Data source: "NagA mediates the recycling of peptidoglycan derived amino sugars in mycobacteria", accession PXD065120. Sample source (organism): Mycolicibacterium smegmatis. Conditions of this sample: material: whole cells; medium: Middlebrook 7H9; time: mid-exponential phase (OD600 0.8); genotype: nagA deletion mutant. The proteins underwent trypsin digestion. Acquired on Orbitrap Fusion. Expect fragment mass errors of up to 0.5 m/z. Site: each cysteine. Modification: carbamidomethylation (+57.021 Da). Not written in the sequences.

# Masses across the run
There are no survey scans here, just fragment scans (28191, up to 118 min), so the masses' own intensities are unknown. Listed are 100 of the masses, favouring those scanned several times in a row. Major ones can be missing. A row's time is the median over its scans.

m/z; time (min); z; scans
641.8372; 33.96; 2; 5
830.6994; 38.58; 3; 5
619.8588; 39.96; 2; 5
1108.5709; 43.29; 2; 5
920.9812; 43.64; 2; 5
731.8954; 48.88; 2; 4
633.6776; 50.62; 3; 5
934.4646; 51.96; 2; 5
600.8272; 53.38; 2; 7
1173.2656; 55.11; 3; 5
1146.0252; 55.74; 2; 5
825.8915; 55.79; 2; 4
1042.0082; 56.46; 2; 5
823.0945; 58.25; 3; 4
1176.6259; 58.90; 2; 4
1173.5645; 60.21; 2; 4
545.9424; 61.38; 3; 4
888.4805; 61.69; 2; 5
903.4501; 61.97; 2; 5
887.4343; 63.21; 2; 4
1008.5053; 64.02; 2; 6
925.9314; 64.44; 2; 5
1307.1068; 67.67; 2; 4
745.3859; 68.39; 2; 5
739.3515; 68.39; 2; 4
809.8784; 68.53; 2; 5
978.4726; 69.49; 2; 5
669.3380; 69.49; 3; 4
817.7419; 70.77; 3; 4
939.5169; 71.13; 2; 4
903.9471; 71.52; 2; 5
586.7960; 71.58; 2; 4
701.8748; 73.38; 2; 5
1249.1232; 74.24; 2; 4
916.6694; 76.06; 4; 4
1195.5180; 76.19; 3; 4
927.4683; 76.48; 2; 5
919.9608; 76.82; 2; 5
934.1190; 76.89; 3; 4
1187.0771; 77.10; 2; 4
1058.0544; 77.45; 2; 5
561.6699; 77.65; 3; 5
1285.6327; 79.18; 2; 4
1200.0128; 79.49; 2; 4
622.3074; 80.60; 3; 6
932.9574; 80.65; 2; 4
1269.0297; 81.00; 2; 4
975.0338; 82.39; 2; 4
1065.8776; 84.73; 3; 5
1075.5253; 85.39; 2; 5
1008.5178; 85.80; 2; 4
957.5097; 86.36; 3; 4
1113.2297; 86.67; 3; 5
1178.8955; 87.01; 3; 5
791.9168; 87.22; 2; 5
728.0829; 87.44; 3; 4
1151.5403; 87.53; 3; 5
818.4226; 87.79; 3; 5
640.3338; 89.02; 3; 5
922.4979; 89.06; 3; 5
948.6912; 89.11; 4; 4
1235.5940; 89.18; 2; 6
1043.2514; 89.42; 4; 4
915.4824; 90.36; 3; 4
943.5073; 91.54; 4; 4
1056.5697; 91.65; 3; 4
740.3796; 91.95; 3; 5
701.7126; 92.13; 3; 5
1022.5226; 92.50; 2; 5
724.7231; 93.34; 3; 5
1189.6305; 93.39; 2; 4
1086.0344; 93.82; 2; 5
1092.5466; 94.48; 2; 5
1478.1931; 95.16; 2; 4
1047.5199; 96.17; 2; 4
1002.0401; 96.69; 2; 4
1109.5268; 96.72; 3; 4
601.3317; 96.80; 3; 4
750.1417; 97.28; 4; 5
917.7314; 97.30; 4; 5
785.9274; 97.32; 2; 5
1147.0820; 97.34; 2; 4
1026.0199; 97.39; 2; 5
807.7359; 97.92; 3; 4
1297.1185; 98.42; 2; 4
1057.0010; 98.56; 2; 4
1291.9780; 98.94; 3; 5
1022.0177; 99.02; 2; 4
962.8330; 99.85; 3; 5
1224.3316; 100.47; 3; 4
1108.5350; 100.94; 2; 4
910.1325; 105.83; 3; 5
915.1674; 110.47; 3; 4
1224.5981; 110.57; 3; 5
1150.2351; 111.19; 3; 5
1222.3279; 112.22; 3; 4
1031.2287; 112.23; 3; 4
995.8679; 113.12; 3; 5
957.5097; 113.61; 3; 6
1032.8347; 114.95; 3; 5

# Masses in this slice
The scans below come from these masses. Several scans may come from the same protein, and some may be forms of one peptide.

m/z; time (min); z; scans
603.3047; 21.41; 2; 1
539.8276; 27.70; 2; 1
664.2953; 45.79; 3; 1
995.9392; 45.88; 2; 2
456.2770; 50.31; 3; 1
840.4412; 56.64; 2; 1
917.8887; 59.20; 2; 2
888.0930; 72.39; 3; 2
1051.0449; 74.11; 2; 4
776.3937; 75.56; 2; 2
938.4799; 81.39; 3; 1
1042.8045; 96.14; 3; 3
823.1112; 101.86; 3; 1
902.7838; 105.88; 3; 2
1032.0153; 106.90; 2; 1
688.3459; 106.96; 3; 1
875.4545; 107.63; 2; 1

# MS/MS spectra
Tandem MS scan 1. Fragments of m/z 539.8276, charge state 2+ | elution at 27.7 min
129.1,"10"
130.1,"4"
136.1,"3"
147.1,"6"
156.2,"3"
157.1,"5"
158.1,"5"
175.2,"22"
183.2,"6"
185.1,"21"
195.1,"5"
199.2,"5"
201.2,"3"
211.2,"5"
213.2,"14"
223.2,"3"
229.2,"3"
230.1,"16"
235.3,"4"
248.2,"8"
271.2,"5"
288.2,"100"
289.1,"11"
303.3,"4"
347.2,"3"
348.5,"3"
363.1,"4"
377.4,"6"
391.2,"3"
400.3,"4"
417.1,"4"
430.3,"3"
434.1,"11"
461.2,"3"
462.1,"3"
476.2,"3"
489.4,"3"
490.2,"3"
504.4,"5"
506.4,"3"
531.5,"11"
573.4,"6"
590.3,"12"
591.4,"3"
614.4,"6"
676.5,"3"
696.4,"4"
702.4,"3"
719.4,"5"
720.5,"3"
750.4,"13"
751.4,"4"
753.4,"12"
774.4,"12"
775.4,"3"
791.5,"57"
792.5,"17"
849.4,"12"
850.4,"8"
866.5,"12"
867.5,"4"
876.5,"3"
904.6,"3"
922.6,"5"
Suggested sequence: RVHLVADLR
ID confidence: 99%
Next best: none close
Source protein: N-carbamoyl-L-amino acid amidohydrolase (MSMEG_0819, A0QQN5)
Fragment assignments: 175.2 = y1+, 288.2 = y2+, 573.4 = y5+, 922.6 = y8+, 506.4 = b4+, 676.5 = b6+, 791.5 = b7+, 157.1 = y1-H2O+, 271.2 = y2-NH3+, 489.4 = b4-NH3+, 774.4 = b7-NH3+, 129.1 = a1+, 775.4 = b7-NH3+ 13C, 792.5 = b7+ 13C

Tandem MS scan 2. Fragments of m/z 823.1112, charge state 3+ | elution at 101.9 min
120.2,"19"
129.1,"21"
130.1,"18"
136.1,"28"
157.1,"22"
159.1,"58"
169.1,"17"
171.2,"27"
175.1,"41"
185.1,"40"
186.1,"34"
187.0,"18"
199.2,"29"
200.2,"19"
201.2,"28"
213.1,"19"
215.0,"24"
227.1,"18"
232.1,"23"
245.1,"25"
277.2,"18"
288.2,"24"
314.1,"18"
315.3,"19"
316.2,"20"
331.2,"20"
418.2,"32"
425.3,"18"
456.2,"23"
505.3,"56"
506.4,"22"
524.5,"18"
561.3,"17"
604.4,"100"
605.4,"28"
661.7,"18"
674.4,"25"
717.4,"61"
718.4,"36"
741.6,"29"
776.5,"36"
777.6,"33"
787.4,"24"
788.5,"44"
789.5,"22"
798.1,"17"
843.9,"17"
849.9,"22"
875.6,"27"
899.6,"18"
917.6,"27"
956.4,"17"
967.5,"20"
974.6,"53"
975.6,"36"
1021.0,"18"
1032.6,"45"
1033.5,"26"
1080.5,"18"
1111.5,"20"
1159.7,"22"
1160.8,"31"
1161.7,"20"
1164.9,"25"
Suggested sequence: VVLLVHDVVGQFEDEAIVSSVGR
ID confidence: 99%
Next best: none close
Source protein: N-carbamoyl-L-amino acid amidohydrolase (MSMEG_0819, A0QQN5)
Fragment assignments: 175.1 = y1+, 232.1 = y2+, 331.2 = y3+, 418.2 = y4+, 505.3 = y5+, 604.4 = y6+, 717.4 = y7+, 788.5 = y8+, 917.6 = y9+, 1032.6 = y10+, 199.2 = b2+, 425.3 = b4+, 524.5 = b5+, 776.5 = b7+, 875.6 = b8+, 974.6 = b9+, 1159.7 = b11+, 157.1 = y1-H2O+, 171.2 = a2+, 120.2 = imm. F, 605.4 = y6+ 13C, 789.5 = y8+ 13C, 975.6 = b9+ 13C, 1033.5 = y10+ 13C

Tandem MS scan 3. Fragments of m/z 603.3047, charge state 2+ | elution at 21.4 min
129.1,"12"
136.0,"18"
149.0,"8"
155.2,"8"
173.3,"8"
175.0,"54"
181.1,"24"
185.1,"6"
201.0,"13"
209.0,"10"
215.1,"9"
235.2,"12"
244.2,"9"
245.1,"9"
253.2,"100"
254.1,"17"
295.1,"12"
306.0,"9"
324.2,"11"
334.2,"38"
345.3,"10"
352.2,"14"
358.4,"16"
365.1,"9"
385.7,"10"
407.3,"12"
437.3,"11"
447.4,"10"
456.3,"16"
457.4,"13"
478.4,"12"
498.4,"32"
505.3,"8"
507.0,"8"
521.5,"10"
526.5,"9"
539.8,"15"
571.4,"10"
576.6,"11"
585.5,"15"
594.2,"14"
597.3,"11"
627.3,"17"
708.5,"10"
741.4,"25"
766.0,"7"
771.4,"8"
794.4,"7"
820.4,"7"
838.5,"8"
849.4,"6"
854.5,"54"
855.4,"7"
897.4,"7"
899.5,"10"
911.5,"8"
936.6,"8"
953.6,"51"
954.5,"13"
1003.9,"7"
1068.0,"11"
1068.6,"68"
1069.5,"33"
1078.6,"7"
Suggested sequence: HDVLNESVHR
ID confidence: 99%
Next best: none close
Source protein: Serine aminopeptidase S33 domain-containing protein (MSMEG_6029, A0R515)
Fragment assignments: 175.0 = y1+, 498.4 = y4+, 627.3 = y5+, 741.4 = y6+, 854.5 = y7+, 953.6 = y8+, 1068.6 = y9+, 253.2 = b2+, 352.2 = b3+, 936.6 = y8-NH3+, 235.2 = b2-H2O+, 334.2 = b3-H2O+, 324.2 = a3+, 437.3 = a4+, 594.2 = parent-H2O++, 855.4 = y7+ 13C, 954.5 = y8+ 13C, 1069.5 = y9+ 13C

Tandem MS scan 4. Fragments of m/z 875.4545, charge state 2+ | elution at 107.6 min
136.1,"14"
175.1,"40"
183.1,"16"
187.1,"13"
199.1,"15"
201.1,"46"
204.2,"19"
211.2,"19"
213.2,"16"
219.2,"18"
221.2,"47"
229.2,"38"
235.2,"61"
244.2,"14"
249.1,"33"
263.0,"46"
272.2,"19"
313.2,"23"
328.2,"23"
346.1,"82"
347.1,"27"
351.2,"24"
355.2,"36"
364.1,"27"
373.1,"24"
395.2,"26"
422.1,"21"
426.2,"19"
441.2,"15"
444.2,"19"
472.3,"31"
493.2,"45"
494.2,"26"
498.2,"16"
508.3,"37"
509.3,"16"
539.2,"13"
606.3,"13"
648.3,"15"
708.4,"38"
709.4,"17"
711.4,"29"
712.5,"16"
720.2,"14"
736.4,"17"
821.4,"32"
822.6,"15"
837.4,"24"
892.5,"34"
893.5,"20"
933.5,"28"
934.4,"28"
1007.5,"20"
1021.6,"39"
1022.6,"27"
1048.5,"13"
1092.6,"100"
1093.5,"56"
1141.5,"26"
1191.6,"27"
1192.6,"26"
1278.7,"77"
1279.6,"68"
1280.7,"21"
Suggested sequence: DLSGVSVAEALAEIGYR
ID confidence: 99%
Next best: none close
Source protein: N-carbamoyl-L-amino acid amidohydrolase (MSMEG_0819, A0QQN5)
Fragment assignments: 175.1 = y1+, 395.2 = y3+, 508.3 = y4+, 708.4 = y6+, 821.4 = y7+, 892.5 = y8+, 1021.6 = y9+, 1092.6 = y10+, 1191.6 = y11+, 1278.7 = y12+, 229.2 = b2+, 373.1 = b4+, 472.3 = b5+, 211.2 = b2-H2O+, 355.2 = b4-H2O+, 711.4 = b8-H2O+, 201.1 = a2+, 444.2 = a5+, 136.1 = imm. Y, 509.3 = y4+ 13C, 709.4 = y6+ 13C, 712.5 = b8-H2O+ 13C, 822.6 = y7+ 13C, 893.5 = y8+ 13C, 1022.6 = y9+ 13C, 1093.5 = y10+ 13C, 1279.6 = y12+ 13C

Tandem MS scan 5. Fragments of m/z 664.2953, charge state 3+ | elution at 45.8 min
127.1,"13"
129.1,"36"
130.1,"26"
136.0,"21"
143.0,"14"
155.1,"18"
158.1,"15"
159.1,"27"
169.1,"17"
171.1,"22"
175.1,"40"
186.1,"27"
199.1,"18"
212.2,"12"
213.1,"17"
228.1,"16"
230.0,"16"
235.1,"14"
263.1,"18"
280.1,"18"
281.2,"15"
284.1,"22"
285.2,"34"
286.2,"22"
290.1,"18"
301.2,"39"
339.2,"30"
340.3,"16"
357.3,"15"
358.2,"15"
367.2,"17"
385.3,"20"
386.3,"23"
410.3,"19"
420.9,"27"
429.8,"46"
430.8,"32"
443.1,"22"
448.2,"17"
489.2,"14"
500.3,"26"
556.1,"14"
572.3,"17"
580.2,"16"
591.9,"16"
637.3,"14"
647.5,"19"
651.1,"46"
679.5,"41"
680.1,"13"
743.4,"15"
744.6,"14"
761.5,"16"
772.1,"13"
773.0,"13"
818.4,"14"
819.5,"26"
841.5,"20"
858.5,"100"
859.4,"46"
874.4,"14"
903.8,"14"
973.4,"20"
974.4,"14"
Suggested sequence: ANDM[Oxidation]WGPTEDPNSAWKR
ID confidence: 99%
Next best: none close
Source protein: Diacylglycerol acyltransferase/mycolyltransferase Ag85B (fbpB, A0QU51)
Fragment assignments: 175.1 = y1+, 489.2 = y3+, 647.5 = y5+, 761.5 = y6+, 858.5 = y7+, 429.8 = y7++, 973.4 = y8+, 651.1 = y11++, 679.5 = y12++, 186.1 = b2+, 301.2 = b3+, 448.2 = b4+, 285.2 = y2-H2O+, 841.5 = y7-NH3+, 169.1 = b2-NH3+, 284.1 = b3-NH3+, 158.1 = a2+ or y1-NH3+, 159.1 = imm. W, 859.4 = y7+ 13C, 974.4 = y8+ 13C

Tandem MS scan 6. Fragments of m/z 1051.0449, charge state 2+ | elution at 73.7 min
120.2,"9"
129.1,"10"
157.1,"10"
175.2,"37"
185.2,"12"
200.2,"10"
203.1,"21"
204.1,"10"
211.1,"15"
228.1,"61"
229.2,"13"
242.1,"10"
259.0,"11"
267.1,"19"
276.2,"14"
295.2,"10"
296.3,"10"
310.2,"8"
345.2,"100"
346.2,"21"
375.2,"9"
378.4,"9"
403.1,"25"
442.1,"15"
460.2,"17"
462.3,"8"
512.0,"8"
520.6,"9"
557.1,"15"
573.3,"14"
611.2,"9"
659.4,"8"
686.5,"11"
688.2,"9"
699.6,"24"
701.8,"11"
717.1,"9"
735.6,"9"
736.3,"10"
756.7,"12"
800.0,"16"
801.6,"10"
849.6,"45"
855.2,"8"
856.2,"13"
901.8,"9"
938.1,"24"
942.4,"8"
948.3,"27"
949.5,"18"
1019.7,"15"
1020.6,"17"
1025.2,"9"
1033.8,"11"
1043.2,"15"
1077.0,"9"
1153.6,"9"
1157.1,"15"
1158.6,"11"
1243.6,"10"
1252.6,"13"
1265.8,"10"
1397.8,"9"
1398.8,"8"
Suggested sequence: VQFQSGGPGSHAVYLLDGLR
ID confidence: 99%
Next best: none close
Source protein: Diacylglycerol acyltransferase/mycolyltransferase Ag85B (fbpB, A0QU51)
Fragment assignments: 175.2 = y1+, 345.2 = y3+, 460.2 = y4+, 686.5 = y6+, 849.6 = y7+, 1019.7 = y9+, 1243.6 = y11+, 1397.8 = y13+, 756.7 = y15++, 800.0 = y16++, 228.1 = b2+, 375.2 = b3+, 801.6 = b8+, 1153.6 = b12+, 1252.6 = b13+, 157.1 = y1-H2O+, 211.1 = b2-NH3+, 200.2 = a2+, 573.3 = y5+ or b5-NH3+, 120.2 = imm. F, 1398.8 = y13+ 13C

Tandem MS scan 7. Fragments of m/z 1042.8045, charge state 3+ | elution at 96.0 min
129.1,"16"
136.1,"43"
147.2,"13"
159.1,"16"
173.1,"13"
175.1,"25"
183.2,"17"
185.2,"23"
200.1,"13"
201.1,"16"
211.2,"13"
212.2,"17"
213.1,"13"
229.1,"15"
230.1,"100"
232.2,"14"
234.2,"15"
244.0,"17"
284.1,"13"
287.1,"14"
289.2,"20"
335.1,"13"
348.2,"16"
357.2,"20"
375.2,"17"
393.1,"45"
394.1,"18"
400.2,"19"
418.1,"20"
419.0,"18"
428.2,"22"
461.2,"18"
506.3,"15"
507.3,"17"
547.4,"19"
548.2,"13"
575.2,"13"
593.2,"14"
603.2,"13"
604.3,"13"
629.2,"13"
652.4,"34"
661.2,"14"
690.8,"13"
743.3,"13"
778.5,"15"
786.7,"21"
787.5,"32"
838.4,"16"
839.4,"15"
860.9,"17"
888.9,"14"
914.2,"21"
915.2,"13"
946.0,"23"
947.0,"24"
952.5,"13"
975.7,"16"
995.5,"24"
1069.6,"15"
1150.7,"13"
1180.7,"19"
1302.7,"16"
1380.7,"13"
Suggested sequence: DNYIAAGGNNGVFNFPNNGTHNWAYWGR
ID confidence: 90%
Next best: none close
Source protein: Diacylglycerol acyltransferase/mycolyltransferase Ag85B (fbpB, A0QU51)
Fragment assignments: 175.1 = y1+, 232.2 = y2+, 418.1 = y3+, 652.4 = y5+, 838.4 = y6+, 952.5 = y7+, 860.9 = y14++, 661.2 = y16+++, 230.1 = b2+, 393.1 = b3+, 506.3 = b4+, 400.2 = y3-H2O+, 375.2 = b3-H2O+, 136.1 = imm. Y, 159.1 = imm. W

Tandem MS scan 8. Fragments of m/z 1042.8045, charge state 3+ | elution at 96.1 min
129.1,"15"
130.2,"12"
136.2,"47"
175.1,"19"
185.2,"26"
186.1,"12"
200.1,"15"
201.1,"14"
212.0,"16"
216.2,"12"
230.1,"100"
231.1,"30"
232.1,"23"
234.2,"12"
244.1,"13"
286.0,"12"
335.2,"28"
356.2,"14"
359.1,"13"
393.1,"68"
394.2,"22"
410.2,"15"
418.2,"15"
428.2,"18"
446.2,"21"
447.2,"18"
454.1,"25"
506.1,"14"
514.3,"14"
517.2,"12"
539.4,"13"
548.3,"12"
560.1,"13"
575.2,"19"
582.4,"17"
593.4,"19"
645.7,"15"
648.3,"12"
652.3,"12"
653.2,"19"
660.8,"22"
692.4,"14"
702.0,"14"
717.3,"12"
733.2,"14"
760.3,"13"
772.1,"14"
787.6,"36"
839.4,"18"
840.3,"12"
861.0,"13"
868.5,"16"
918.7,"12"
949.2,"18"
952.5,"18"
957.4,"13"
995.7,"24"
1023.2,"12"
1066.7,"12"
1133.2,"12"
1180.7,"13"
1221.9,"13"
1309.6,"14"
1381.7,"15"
Same precursor as scan 7 and at about the same time. The peaks in common include scan 7's b2+, b3+, b4+, y1+, y3+, y5+ and y7+.
Suggested sequence: DNYIAAGGNNGVFNFPNNGTHNWAYWGR
ID confidence: 90%
Next best: none close
Source protein: Diacylglycerol acyltransferase/mycolyltransferase Ag85B (fbpB, A0QU51)
Fragment assignments: 175.1 = y1+, 418.2 = y3+, 652.3 = y5+, 952.5 = y7+, 230.1 = b2+, 393.1 = b3+, 506.1 = b4+, 648.3 = b6+, 212.0 = b2-H2O+, 136.2 = imm. Y, 394.2 = b3+ 13C

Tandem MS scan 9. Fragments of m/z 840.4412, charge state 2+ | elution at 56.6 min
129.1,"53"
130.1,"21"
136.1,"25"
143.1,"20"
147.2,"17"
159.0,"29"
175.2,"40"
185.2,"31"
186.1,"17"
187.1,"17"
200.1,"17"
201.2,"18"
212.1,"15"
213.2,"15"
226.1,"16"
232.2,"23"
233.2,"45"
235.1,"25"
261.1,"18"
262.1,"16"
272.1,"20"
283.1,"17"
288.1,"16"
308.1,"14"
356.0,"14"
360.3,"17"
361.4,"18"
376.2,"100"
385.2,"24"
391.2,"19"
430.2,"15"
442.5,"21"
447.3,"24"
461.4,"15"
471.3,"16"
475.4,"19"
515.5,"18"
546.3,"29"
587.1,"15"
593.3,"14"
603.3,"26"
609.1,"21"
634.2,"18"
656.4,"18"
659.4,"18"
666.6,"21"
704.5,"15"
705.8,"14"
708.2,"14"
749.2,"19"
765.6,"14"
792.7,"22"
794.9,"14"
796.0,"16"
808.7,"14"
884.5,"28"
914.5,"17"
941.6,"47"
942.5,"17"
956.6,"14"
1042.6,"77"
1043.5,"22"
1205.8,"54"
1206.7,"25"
Suggested sequence: LFDVYTGPQIGEGRK
ID confidence: 99%
Next best: none close
Source protein: Phenylalanine--tRNA ligase beta subunit (pheT, I7G3K9)
Fragment assignments: 147.2 = y1+, 360.3 = y3+, 546.3 = y5+, 659.4 = y6+, 884.5 = y8+, 941.6 = y9+, 1042.6 = y10+, 1205.8 = y11+, 261.1 = b2+, 376.2 = b3+, 475.4 = b4+, 129.1 = y1-H2O+, 233.2 = a2+, 447.3 = a4+, 471.3 = y4-H2O+ or y9++, 136.1 = imm. Y, 942.5 = y9+ 13C, 1043.5 = y10+ 13C, 1206.7 = y11+ 13C

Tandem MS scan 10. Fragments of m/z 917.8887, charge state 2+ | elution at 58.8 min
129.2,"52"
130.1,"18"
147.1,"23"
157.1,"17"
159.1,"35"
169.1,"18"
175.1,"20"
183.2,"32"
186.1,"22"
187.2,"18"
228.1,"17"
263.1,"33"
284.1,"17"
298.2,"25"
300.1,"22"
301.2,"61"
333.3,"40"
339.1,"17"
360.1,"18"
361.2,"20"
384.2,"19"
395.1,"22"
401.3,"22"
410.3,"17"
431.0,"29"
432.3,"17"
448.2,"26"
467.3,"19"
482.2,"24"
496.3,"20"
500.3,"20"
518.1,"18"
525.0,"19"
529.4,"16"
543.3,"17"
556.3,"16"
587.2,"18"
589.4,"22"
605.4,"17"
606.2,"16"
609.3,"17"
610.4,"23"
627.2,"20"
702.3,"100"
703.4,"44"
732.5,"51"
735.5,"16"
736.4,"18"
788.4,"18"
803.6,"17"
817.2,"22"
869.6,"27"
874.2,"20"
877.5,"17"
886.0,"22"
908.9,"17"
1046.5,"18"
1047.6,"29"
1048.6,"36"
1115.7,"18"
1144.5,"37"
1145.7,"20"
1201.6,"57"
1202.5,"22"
Against scan 5, the neutral mass is about 156.10 Da lighter. Recurring here: that scan's b2+, b3+ and b4+. Moved by the same mass: that scan's y3+ to 333.3 (y2+ here), y6+ to 605.4 (y5+ here), y7+ to 702.3 (y6+ here).
Suggested sequence: ANDM[Oxidation]WGPTEDPNSAWK
ID confidence: 99%
Next best: none close
Source protein: Diacylglycerol acyltransferase/mycolyltransferase Ag85B (fbpB, A0QU51)
Fragment assignments: 147.1 = y1+, 333.3 = y2+, 605.4 = y5+, 702.3 = y6+, 1047.6 = y9+, 1144.5 = y10+, 1201.6 = y11+, 186.1 = b2+, 301.2 = b3+, 448.2 = b4+, 788.4 = b7+, 129.2 = y1-H2O+, 169.1 = b2-NH3+, 284.1 = b3-NH3+, 908.9 = parent-H2O++, 159.1 = imm. W, 703.4 = y6+ 13C, 1145.7 = y10+ 13C, 1202.5 = y11+ 13C

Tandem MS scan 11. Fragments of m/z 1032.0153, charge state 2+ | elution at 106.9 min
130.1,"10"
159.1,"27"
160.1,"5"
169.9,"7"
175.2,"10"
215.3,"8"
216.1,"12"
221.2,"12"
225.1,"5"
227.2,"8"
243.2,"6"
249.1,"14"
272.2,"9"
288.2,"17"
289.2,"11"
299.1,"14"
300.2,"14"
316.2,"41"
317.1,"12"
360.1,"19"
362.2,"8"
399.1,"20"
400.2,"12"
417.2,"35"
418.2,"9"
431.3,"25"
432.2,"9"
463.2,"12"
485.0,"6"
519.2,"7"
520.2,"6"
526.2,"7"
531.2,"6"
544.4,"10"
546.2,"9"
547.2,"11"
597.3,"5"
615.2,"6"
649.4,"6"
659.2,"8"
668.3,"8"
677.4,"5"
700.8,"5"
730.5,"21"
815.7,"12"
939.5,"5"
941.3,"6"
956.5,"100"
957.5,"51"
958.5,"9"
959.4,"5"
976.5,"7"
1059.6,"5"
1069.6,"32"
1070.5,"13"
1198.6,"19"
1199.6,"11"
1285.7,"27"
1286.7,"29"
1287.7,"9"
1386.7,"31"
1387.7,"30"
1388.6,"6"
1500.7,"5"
Suggested sequence: WETFLTSELPEWLAANR
ID confidence: 99%
Next best: none close
Source protein: Diacylglycerol acyltransferase/mycolyltransferase Ag85B (fbpB, A0QU51)
Fragment assignments: 175.2 = y1+, 289.2 = y2+, 360.1 = y3+, 431.3 = y4+, 544.4 = y5+, 730.5 = y6+, 956.5 = y8+, 1069.6 = y9+, 1198.6 = y10+, 1285.7 = y11+, 1386.7 = y12+, 316.2 = b2+, 417.2 = b3+, 677.4 = b5+, 272.2 = y2-NH3+, 939.5 = y8-NH3+, 299.1 = b2-NH3+, 399.1 = b3-H2O+, 546.2 = b4-H2O+, 547.2 = b4-NH3+, 659.2 = b5-H2O+, 976.5 = b8-H2O+, 288.2 = a2+, 649.4 = a5+, 418.2 = b3+ 13C, 432.2 = y4+ 13C, 957.5 = y8+ 13C, 1070.5 = y9+ 13C, 1199.6 = y10+ 13C, 1387.7 = y12+ 13C

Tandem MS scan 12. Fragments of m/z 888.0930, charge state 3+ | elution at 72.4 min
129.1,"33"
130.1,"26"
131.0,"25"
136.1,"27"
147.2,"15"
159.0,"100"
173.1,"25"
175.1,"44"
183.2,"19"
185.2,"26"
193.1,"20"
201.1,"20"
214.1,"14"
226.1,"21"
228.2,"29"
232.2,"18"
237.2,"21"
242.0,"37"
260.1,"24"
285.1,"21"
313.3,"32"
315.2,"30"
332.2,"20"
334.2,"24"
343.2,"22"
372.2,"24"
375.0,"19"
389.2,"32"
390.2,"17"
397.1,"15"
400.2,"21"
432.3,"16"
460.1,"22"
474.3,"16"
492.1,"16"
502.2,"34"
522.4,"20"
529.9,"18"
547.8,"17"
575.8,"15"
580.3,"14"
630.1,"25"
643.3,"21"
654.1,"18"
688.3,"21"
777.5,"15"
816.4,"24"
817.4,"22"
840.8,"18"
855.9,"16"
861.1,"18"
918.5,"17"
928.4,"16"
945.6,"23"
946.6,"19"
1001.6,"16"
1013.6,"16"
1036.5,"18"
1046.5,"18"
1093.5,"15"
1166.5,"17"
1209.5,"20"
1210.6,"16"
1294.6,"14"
Suggested sequence: SATAFLADFHHVATFGATENQGVDR
ID confidence: 99%
Next best: none close
Source protein: N-carbamoyl-L-amino acid amidohydrolase (MSMEG_0819, A0QQN5)
Fragment assignments: 175.1 = y1+, 389.2 = y3+, 688.3 = y6+, 817.4 = y7+, 918.5 = y8+, 1046.5 = y10+, 1294.6 = y12+, 1093.5 = y20++, 1166.5 = y21++, 159.0 = b2+, 260.1 = b3+, 777.5 = b8+, 372.2 = y3-NH3+, 242.0 = b3-H2O+, 232.2 = a3+

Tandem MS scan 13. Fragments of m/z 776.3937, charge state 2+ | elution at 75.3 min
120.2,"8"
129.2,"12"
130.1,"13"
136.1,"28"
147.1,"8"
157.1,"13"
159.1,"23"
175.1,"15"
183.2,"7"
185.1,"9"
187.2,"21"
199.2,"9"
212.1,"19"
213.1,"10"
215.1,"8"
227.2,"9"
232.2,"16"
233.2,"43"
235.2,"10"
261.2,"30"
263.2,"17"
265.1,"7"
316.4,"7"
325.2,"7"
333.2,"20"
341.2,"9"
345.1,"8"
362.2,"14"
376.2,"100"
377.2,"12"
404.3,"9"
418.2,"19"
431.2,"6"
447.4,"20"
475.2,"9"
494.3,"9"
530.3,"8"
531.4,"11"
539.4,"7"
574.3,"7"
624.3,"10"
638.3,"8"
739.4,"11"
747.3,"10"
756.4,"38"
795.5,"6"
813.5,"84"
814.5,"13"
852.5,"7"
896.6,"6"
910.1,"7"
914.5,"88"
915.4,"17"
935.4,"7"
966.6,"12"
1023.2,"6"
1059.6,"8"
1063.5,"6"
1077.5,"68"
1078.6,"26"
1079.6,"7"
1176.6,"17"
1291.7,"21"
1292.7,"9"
Against scan 9, this peptide measures about 128.10 Da lighter. Shared peaks include that scan's b2+, b3+ and b4+. Shifted by that mass: that scan's y3+ to 232.2 (y2+ here), y5+ to 418.2 (y4+ here), y6+ to 531.4 (y5+ here), y8+ to 756.4 (y7+ here), y9+ to 813.5 (y8+ here).
Suggested sequence: LFDVYTGPQIGEGR
ID confidence: 99%
Next best: none close
Source protein: Phenylalanine--tRNA ligase beta subunit (pheT, I7G3K9)
Fragment assignments: 175.1 = y1+, 232.2 = y2+, 418.2 = y4+, 531.4 = y5+, 756.4 = y7+, 813.5 = y8+, 914.5 = y9+, 1077.5 = y10+, 539.4 = y10++, 1176.6 = y11+, 1291.7 = y12+, 261.2 = b2+, 376.2 = b3+, 475.2 = b4+, 638.3 = b5+, 739.4 = b6+, 157.1 = y1-H2O+, 215.1 = y2-NH3+, 795.5 = y8-H2O+, 1059.6 = y10-H2O+, 530.3 = y10-H2O++, 233.2 = a2+, 447.4 = a4+, 120.2 = imm. F, 136.1 = imm. Y, 377.2 = b3+ 13C, 814.5 = y8+ 13C, 915.4 = y9+ 13C, 1078.6 = y10+ 13C, 1292.7 = y12+ 13C

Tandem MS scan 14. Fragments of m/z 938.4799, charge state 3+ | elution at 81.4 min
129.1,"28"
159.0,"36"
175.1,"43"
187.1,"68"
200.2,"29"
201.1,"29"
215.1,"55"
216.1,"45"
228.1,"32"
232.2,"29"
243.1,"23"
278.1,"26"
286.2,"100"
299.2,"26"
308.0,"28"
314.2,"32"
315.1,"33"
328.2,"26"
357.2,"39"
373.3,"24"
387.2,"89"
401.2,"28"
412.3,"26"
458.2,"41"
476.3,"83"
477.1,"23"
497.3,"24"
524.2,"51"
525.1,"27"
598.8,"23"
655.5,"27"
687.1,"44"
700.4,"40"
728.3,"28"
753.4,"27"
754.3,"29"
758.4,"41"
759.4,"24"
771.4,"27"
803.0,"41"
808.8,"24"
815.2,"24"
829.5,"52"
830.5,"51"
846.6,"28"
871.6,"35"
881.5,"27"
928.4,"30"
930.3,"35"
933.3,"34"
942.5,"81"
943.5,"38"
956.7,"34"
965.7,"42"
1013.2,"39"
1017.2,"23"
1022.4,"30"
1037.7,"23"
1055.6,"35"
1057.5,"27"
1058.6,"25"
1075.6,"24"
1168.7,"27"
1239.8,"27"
Suggested sequence: DVAATGNAAIGLSM[Oxidation]AGSAALILAAYHPDR
ID confidence: 99%
Next best: none close
Source protein: Diacylglycerol acyltransferase/mycolyltransferase Ag85B (fbpB, A0QU51)
Fragment assignments: 175.1 = y1+, 387.2 = y3+, 524.2 = y4+, 758.4 = y6+, 829.5 = y7+, 942.5 = y8+, 1055.6 = y9+, 1168.7 = y10+, 1239.8 = y11+, 728.3 = y14++, 965.7 = y19++, 1022.4 = y20++, 1057.5 = y21++, 215.1 = b2+, 286.2 = b3+, 357.2 = b4+, 458.2 = b5+, 700.4 = b8+, 771.4 = b9+, 497.3 = b6-H2O+, 753.4 = b9-H2O+, 754.3 = b9-NH3+, 187.1 = a2+, 759.4 = y6+ 13C, 943.5 = y8+ 13C

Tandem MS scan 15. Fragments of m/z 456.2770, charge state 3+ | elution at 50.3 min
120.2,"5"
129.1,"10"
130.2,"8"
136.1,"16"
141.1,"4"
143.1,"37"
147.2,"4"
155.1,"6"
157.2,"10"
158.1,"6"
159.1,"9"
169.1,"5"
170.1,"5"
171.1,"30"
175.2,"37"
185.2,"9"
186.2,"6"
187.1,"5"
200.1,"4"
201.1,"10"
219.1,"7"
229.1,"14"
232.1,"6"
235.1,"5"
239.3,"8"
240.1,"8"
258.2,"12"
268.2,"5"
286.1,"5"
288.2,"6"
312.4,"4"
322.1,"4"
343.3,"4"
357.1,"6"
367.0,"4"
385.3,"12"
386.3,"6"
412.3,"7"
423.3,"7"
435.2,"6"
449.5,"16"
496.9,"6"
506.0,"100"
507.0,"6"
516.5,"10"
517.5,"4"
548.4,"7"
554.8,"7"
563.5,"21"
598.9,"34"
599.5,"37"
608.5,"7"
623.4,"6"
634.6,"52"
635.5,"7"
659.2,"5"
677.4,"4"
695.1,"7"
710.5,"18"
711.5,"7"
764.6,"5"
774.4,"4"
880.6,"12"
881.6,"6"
Suggested sequence: VAADLGLSVRPIR
ID confidence: 99%
Next best: none close
Source protein: N-carbamoyl-L-amino acid amidohydrolase (MSMEG_0819, A0QQN5)
Fragment assignments: 175.2 = y1+, 288.2 = y2+, 385.3 = y3+, 449.5 = y8++, 506.0 = y9++, 563.5 = y10++, 598.9 = y11++, 634.6 = y12++, 171.1 = b2+, 357.1 = b4+, 157.2 = y1-H2O+, 710.5 = y6-NH3+, 880.6 = y8-NH3+, 143.1 = a2+, 711.5 = y6-NH3+ 13C, 881.6 = y8-NH3+ 13C

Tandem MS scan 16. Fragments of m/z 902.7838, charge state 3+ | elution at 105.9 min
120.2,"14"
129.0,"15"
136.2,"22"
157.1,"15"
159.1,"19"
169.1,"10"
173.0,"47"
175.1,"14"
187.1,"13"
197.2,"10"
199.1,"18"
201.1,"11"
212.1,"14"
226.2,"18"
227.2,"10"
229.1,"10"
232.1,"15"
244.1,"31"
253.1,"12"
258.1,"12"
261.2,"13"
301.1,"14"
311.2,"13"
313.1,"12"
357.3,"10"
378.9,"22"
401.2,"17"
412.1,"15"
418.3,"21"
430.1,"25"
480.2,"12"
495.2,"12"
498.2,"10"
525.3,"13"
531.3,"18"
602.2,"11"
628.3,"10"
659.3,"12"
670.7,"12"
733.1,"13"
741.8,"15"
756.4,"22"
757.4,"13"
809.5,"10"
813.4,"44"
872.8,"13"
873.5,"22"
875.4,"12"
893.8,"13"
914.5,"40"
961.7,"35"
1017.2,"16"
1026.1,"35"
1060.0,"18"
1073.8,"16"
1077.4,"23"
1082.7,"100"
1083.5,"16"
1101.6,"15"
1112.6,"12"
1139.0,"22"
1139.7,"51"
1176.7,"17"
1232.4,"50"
Compared with scan 13, the neutral mass is about 1154.56 Da heavier. Shared peaks include that scan's y2+, y4+, y5+, y7+, y8+, y9+, y10+ and y11+.
Suggested sequence: DGAGELLEDVRLFDVYTGPQIGEGR
ID confidence: 99%
Next best: none close
Source protein: Phenylalanine--tRNA ligase beta subunit (pheT, I7G3K9)
Fragment assignments: 175.1 = y1+, 232.1 = y2+, 418.3 = y4+, 531.3 = y5+, 659.3 = y6+, 756.4 = y7+, 378.9 = y7++, 813.4 = y8+, 914.5 = y9+, 1077.4 = y10+, 1176.7 = y11+, 961.7 = y17++, 1026.1 = y18++, 1082.7 = y19++, 1139.0 = y20++, 1232.4 = y22++, 173.0 = b2+, 244.1 = b3+, 301.1 = b4+, 430.1 = b5+, 157.1 = y1-H2O+, 401.2 = y4-NH3+, 1017.2 = y18-H2O++, 1073.8 = y19-H2O++, 226.2 = b3-H2O+, 412.1 = b5-H2O+, 525.3 = b6-H2O+, 628.3 = a7+, 120.2 = imm. F, 136.2 = imm. Y, 757.4 = y7+ 13C

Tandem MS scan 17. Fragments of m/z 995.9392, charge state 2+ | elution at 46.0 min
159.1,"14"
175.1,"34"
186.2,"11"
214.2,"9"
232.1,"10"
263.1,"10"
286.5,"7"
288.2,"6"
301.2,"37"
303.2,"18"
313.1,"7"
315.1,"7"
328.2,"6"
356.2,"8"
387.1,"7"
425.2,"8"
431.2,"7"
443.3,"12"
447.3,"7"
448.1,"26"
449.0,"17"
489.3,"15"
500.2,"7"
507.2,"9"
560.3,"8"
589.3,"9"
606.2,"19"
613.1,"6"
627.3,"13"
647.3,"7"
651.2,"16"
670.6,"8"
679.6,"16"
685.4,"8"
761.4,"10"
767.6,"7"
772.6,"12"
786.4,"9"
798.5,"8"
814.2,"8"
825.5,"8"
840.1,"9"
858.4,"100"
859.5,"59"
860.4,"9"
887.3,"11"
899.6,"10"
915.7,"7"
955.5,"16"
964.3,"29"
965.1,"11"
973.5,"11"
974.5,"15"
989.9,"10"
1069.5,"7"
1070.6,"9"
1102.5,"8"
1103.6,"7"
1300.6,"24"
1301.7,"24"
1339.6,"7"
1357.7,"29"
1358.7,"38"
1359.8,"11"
The same neutral mass as scan 5, at another charge and at about the same time. Shared peaks include that scan's b4+, y1+, y3+, y5+, y6+, y7+, y8+ and y12++.
Suggested sequence: ANDM[Oxidation]WGPTEDPNSAWKR
ID confidence: 99%
Next best: none close
Source protein: Diacylglycerol acyltransferase/mycolyltransferase Ag85B (fbpB, A0QU51)
Fragment assignments: 175.1 = y1+, 303.2 = y2+, 489.3 = y3+, 560.3 = y4+, 647.3 = y5+, 761.4 = y6+, 858.4 = y7+, 973.5 = y8+, 1102.5 = y9+, 1300.6 = y11+, 1357.7 = y12+, 679.6 = y12++, 772.6 = y13++, 186.2 = b2+, 301.2 = b3+, 448.1 = b4+, 955.5 = y8-H2O+, 1339.6 = y12-H2O+, 431.2 = b4-NH3+, 606.2 = a5+, 159.1 = imm. W, 859.5 = y7+ 13C, 1301.7 = y11+ 13C

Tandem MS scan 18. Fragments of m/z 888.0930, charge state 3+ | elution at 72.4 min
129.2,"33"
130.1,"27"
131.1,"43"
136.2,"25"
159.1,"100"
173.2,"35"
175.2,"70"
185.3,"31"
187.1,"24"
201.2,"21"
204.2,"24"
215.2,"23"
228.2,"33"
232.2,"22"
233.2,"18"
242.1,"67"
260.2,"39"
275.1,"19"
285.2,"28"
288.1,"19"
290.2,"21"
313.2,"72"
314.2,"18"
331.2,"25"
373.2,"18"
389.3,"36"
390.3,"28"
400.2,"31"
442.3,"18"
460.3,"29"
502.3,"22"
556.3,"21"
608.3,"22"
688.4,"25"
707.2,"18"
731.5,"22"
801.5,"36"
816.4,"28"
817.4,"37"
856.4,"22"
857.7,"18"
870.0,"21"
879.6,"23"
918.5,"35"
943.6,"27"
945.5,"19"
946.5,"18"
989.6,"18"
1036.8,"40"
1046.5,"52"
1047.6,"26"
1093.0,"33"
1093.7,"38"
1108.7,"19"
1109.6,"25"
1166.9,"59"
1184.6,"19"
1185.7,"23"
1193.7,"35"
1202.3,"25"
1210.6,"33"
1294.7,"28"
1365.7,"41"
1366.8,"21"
The same precursor as scan 12 and at about the same time. The peaks in common include scan 12's y3+, y6+, y7+, y8+, y10+, y12+, y20++ and y21++.
Suggested sequence: SATAFLADFHHVATFGATENQGVDR
ID confidence: 99%
Next best: none close
Source protein: N-carbamoyl-L-amino acid amidohydrolase (MSMEG_0819, A0QQN5)
Fragment assignments: 175.2 = y1+, 290.2 = y2+, 389.3 = y3+, 688.4 = y6+, 817.4 = y7+, 918.5 = y8+, 989.6 = y9+, 1046.5 = y10+, 1193.7 = y11+, 1294.7 = y12+, 1365.7 = y13+, 801.5 = y15++, 870.0 = y16++, 943.6 = y17++, 1036.8 = y19++, 1093.0 = y20++, 1166.9 = y21++, 1202.3 = y22++, 159.1 = b2+, 260.2 = b3+, 331.2 = b4+, 556.3 = y5-H2O+, 242.1 = b3-H2O+, 460.3 = b5-H2O+, 131.1 = a2+, 232.2 = a3+, 1047.6 = y10+ 13C, 1366.8 = y13+ 13C

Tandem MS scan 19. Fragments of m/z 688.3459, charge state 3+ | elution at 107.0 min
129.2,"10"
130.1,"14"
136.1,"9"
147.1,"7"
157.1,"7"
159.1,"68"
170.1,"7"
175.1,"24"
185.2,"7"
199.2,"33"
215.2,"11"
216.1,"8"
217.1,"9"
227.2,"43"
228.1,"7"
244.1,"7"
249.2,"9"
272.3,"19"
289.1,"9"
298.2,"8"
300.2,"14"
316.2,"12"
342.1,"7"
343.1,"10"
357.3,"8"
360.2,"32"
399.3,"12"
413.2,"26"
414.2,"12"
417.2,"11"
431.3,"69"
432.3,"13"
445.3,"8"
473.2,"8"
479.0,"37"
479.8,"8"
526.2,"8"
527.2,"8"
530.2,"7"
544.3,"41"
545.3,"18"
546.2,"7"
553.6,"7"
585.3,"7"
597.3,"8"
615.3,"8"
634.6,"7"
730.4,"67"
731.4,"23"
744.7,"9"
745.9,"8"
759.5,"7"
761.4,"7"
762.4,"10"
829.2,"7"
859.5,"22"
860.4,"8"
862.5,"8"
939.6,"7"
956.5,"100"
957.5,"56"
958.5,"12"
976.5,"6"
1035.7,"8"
The same neutral mass as scan 11, at another charge and at about the same time. Recurring here: scan 11's b3+, y1+, y2+, y3+, y4+, y5+, y6+ and y8+.
Suggested sequence: WETFLTSELPEWLAANR
ID confidence: 99%
Next best: none close
Source protein: Diacylglycerol acyltransferase/mycolyltransferase Ag85B (fbpB, A0QU51)
Fragment assignments: 175.1 = y1+, 289.1 = y2+, 360.2 = y3+, 431.3 = y4+, 544.3 = y5+, 730.4 = y6+, 859.5 = y7+, 956.5 = y8+, 479.0 = y8++, 316.2 = b2+, 417.2 = b3+, 157.1 = y1-H2O+, 342.1 = y3-H2O+, 343.1 = y3-NH3+, 413.2 = y4-H2O+, 298.2 = b2-H2O+, 399.3 = b3-H2O+, 976.5 = b8-H2O+, 526.2 = y5-H2O+ or y9-H2O++, 159.1 = imm. W, 432.3 = y4+ 13C, 545.3 = y5+ 13C, 731.4 = y6+ 13C, 860.4 = y7+ 13C, 957.5 = y8+ 13C

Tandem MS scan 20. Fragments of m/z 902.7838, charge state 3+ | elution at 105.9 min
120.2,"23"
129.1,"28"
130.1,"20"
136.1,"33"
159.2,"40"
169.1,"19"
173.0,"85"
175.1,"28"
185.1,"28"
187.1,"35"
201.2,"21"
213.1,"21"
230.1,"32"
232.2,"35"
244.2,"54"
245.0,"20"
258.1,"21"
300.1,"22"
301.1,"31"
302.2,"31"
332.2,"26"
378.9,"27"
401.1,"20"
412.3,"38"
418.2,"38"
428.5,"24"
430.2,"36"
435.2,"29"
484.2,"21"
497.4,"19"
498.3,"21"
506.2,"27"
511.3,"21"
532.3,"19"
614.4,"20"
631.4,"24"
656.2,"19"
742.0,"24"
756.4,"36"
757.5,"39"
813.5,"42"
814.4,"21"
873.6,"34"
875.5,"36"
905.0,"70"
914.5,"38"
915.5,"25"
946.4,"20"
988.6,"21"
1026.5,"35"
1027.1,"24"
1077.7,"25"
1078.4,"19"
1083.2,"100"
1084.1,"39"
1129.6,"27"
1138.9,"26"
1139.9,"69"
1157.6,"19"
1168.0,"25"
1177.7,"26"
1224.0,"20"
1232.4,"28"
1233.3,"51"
Same precursor as scan 16 and at about the same time. Recurring here: that scan's y4+, y7+, y7++, y8+, y9+, y10+, y18++ and y22++.
Suggested sequence: DGAGELLEDVRLFDVYTGPQIGEGR
ID confidence: 99%
Next best: none close
Source protein: Phenylalanine--tRNA ligase beta subunit (pheT, I7G3K9)
Fragment assignments: 175.1 = y1+, 232.2 = y2+, 418.2 = y4+, 756.4 = y7+, 378.9 = y7++, 813.5 = y8+, 914.5 = y9+, 1077.7 = y10+, 1026.5 = y18++, 1232.4 = y22++, 173.0 = b2+, 244.2 = b3+, 301.1 = b4+, 430.2 = b5+, 120.2 = imm. F, 136.1 = imm. Y, 814.4 = y8+ 13C, 915.5 = y9+ 13C

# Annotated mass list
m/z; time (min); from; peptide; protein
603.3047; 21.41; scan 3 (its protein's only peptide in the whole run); HDVLNESVHR; Serine aminopeptidase S33 domain-containing protein (A0R515) (rests on one peptide)
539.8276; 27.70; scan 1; RVHLVADLR; N-carbamoyl-L-amino acid amidohydrolase (A0QQN5)
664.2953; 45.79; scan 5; ANDM[Oxidation]WGPTEDPNSAWKR; fbpB
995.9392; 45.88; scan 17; ANDM[Oxidation]WGPTEDPNSAWKR; fbpB
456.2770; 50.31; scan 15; VAADLGLSVRPIR; N-carbamoyl-L-amino acid amidohydrolase (A0QQN5)
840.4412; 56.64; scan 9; LFDVYTGPQIGEGRK; pheT
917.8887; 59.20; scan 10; ANDM[Oxidation]WGPTEDPNSAWK; fbpB
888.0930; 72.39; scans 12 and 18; SATAFLADFHHVATFGATENQGVDR; N-carbamoyl-L-amino acid amidohydrolase (A0QQN5)
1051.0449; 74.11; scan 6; VQFQSGGPGSHAVYLLDGLR; fbpB
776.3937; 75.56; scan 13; LFDVYTGPQIGEGR; pheT
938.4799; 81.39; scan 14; DVAATGNAAIGLSM[Oxidation]AGSAALILAAYHPDR; fbpB
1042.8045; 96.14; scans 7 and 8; DNYIAAGGNNGVFNFPNNGTHNWAYWGR; fbpB
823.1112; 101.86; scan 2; VVLLVHDVVGQFEDEAIVSSVGR; N-carbamoyl-L-amino acid amidohydrolase (A0QQN5)
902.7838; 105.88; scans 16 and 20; DGAGELLEDVRLFDVYTGPQIGEGR; pheT
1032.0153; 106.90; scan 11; WETFLTSELPEWLAANR; fbpB
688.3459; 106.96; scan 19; WETFLTSELPEWLAANR; fbpB
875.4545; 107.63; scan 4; DLSGVSVAEALAEIGYR; N-carbamoyl-L-amino acid amidohydrolase (A0QQN5)

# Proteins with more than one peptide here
- Scans 1, 2, 4, 12, 15 and 18: 5 peptides of N-carbamoyl-L-amino acid amidohydrolase (MSMEG_0819, A0QQN5). These scans cover residues 2-26, 159-175, 245-267, 281-289 and 342-354 of its 419 residues.
- Scans 5, 6, 7, 8, 10, 11, 14, 17 and 19: 6 peptides of Diacylglycerol acyltransferase/mycolyltransferase Ag85B (fbpB, A0QU51). These scans cover residues 64-83, 137-182, 216-232 and 284-311 of its 325 residues.
- Scans 9, 13, 16 and 20: 3 peptides of Phenylalanine--tRNA ligase beta subunit (pheT, I7G3K9). These scans cover residues 766-791 of its 832 residues.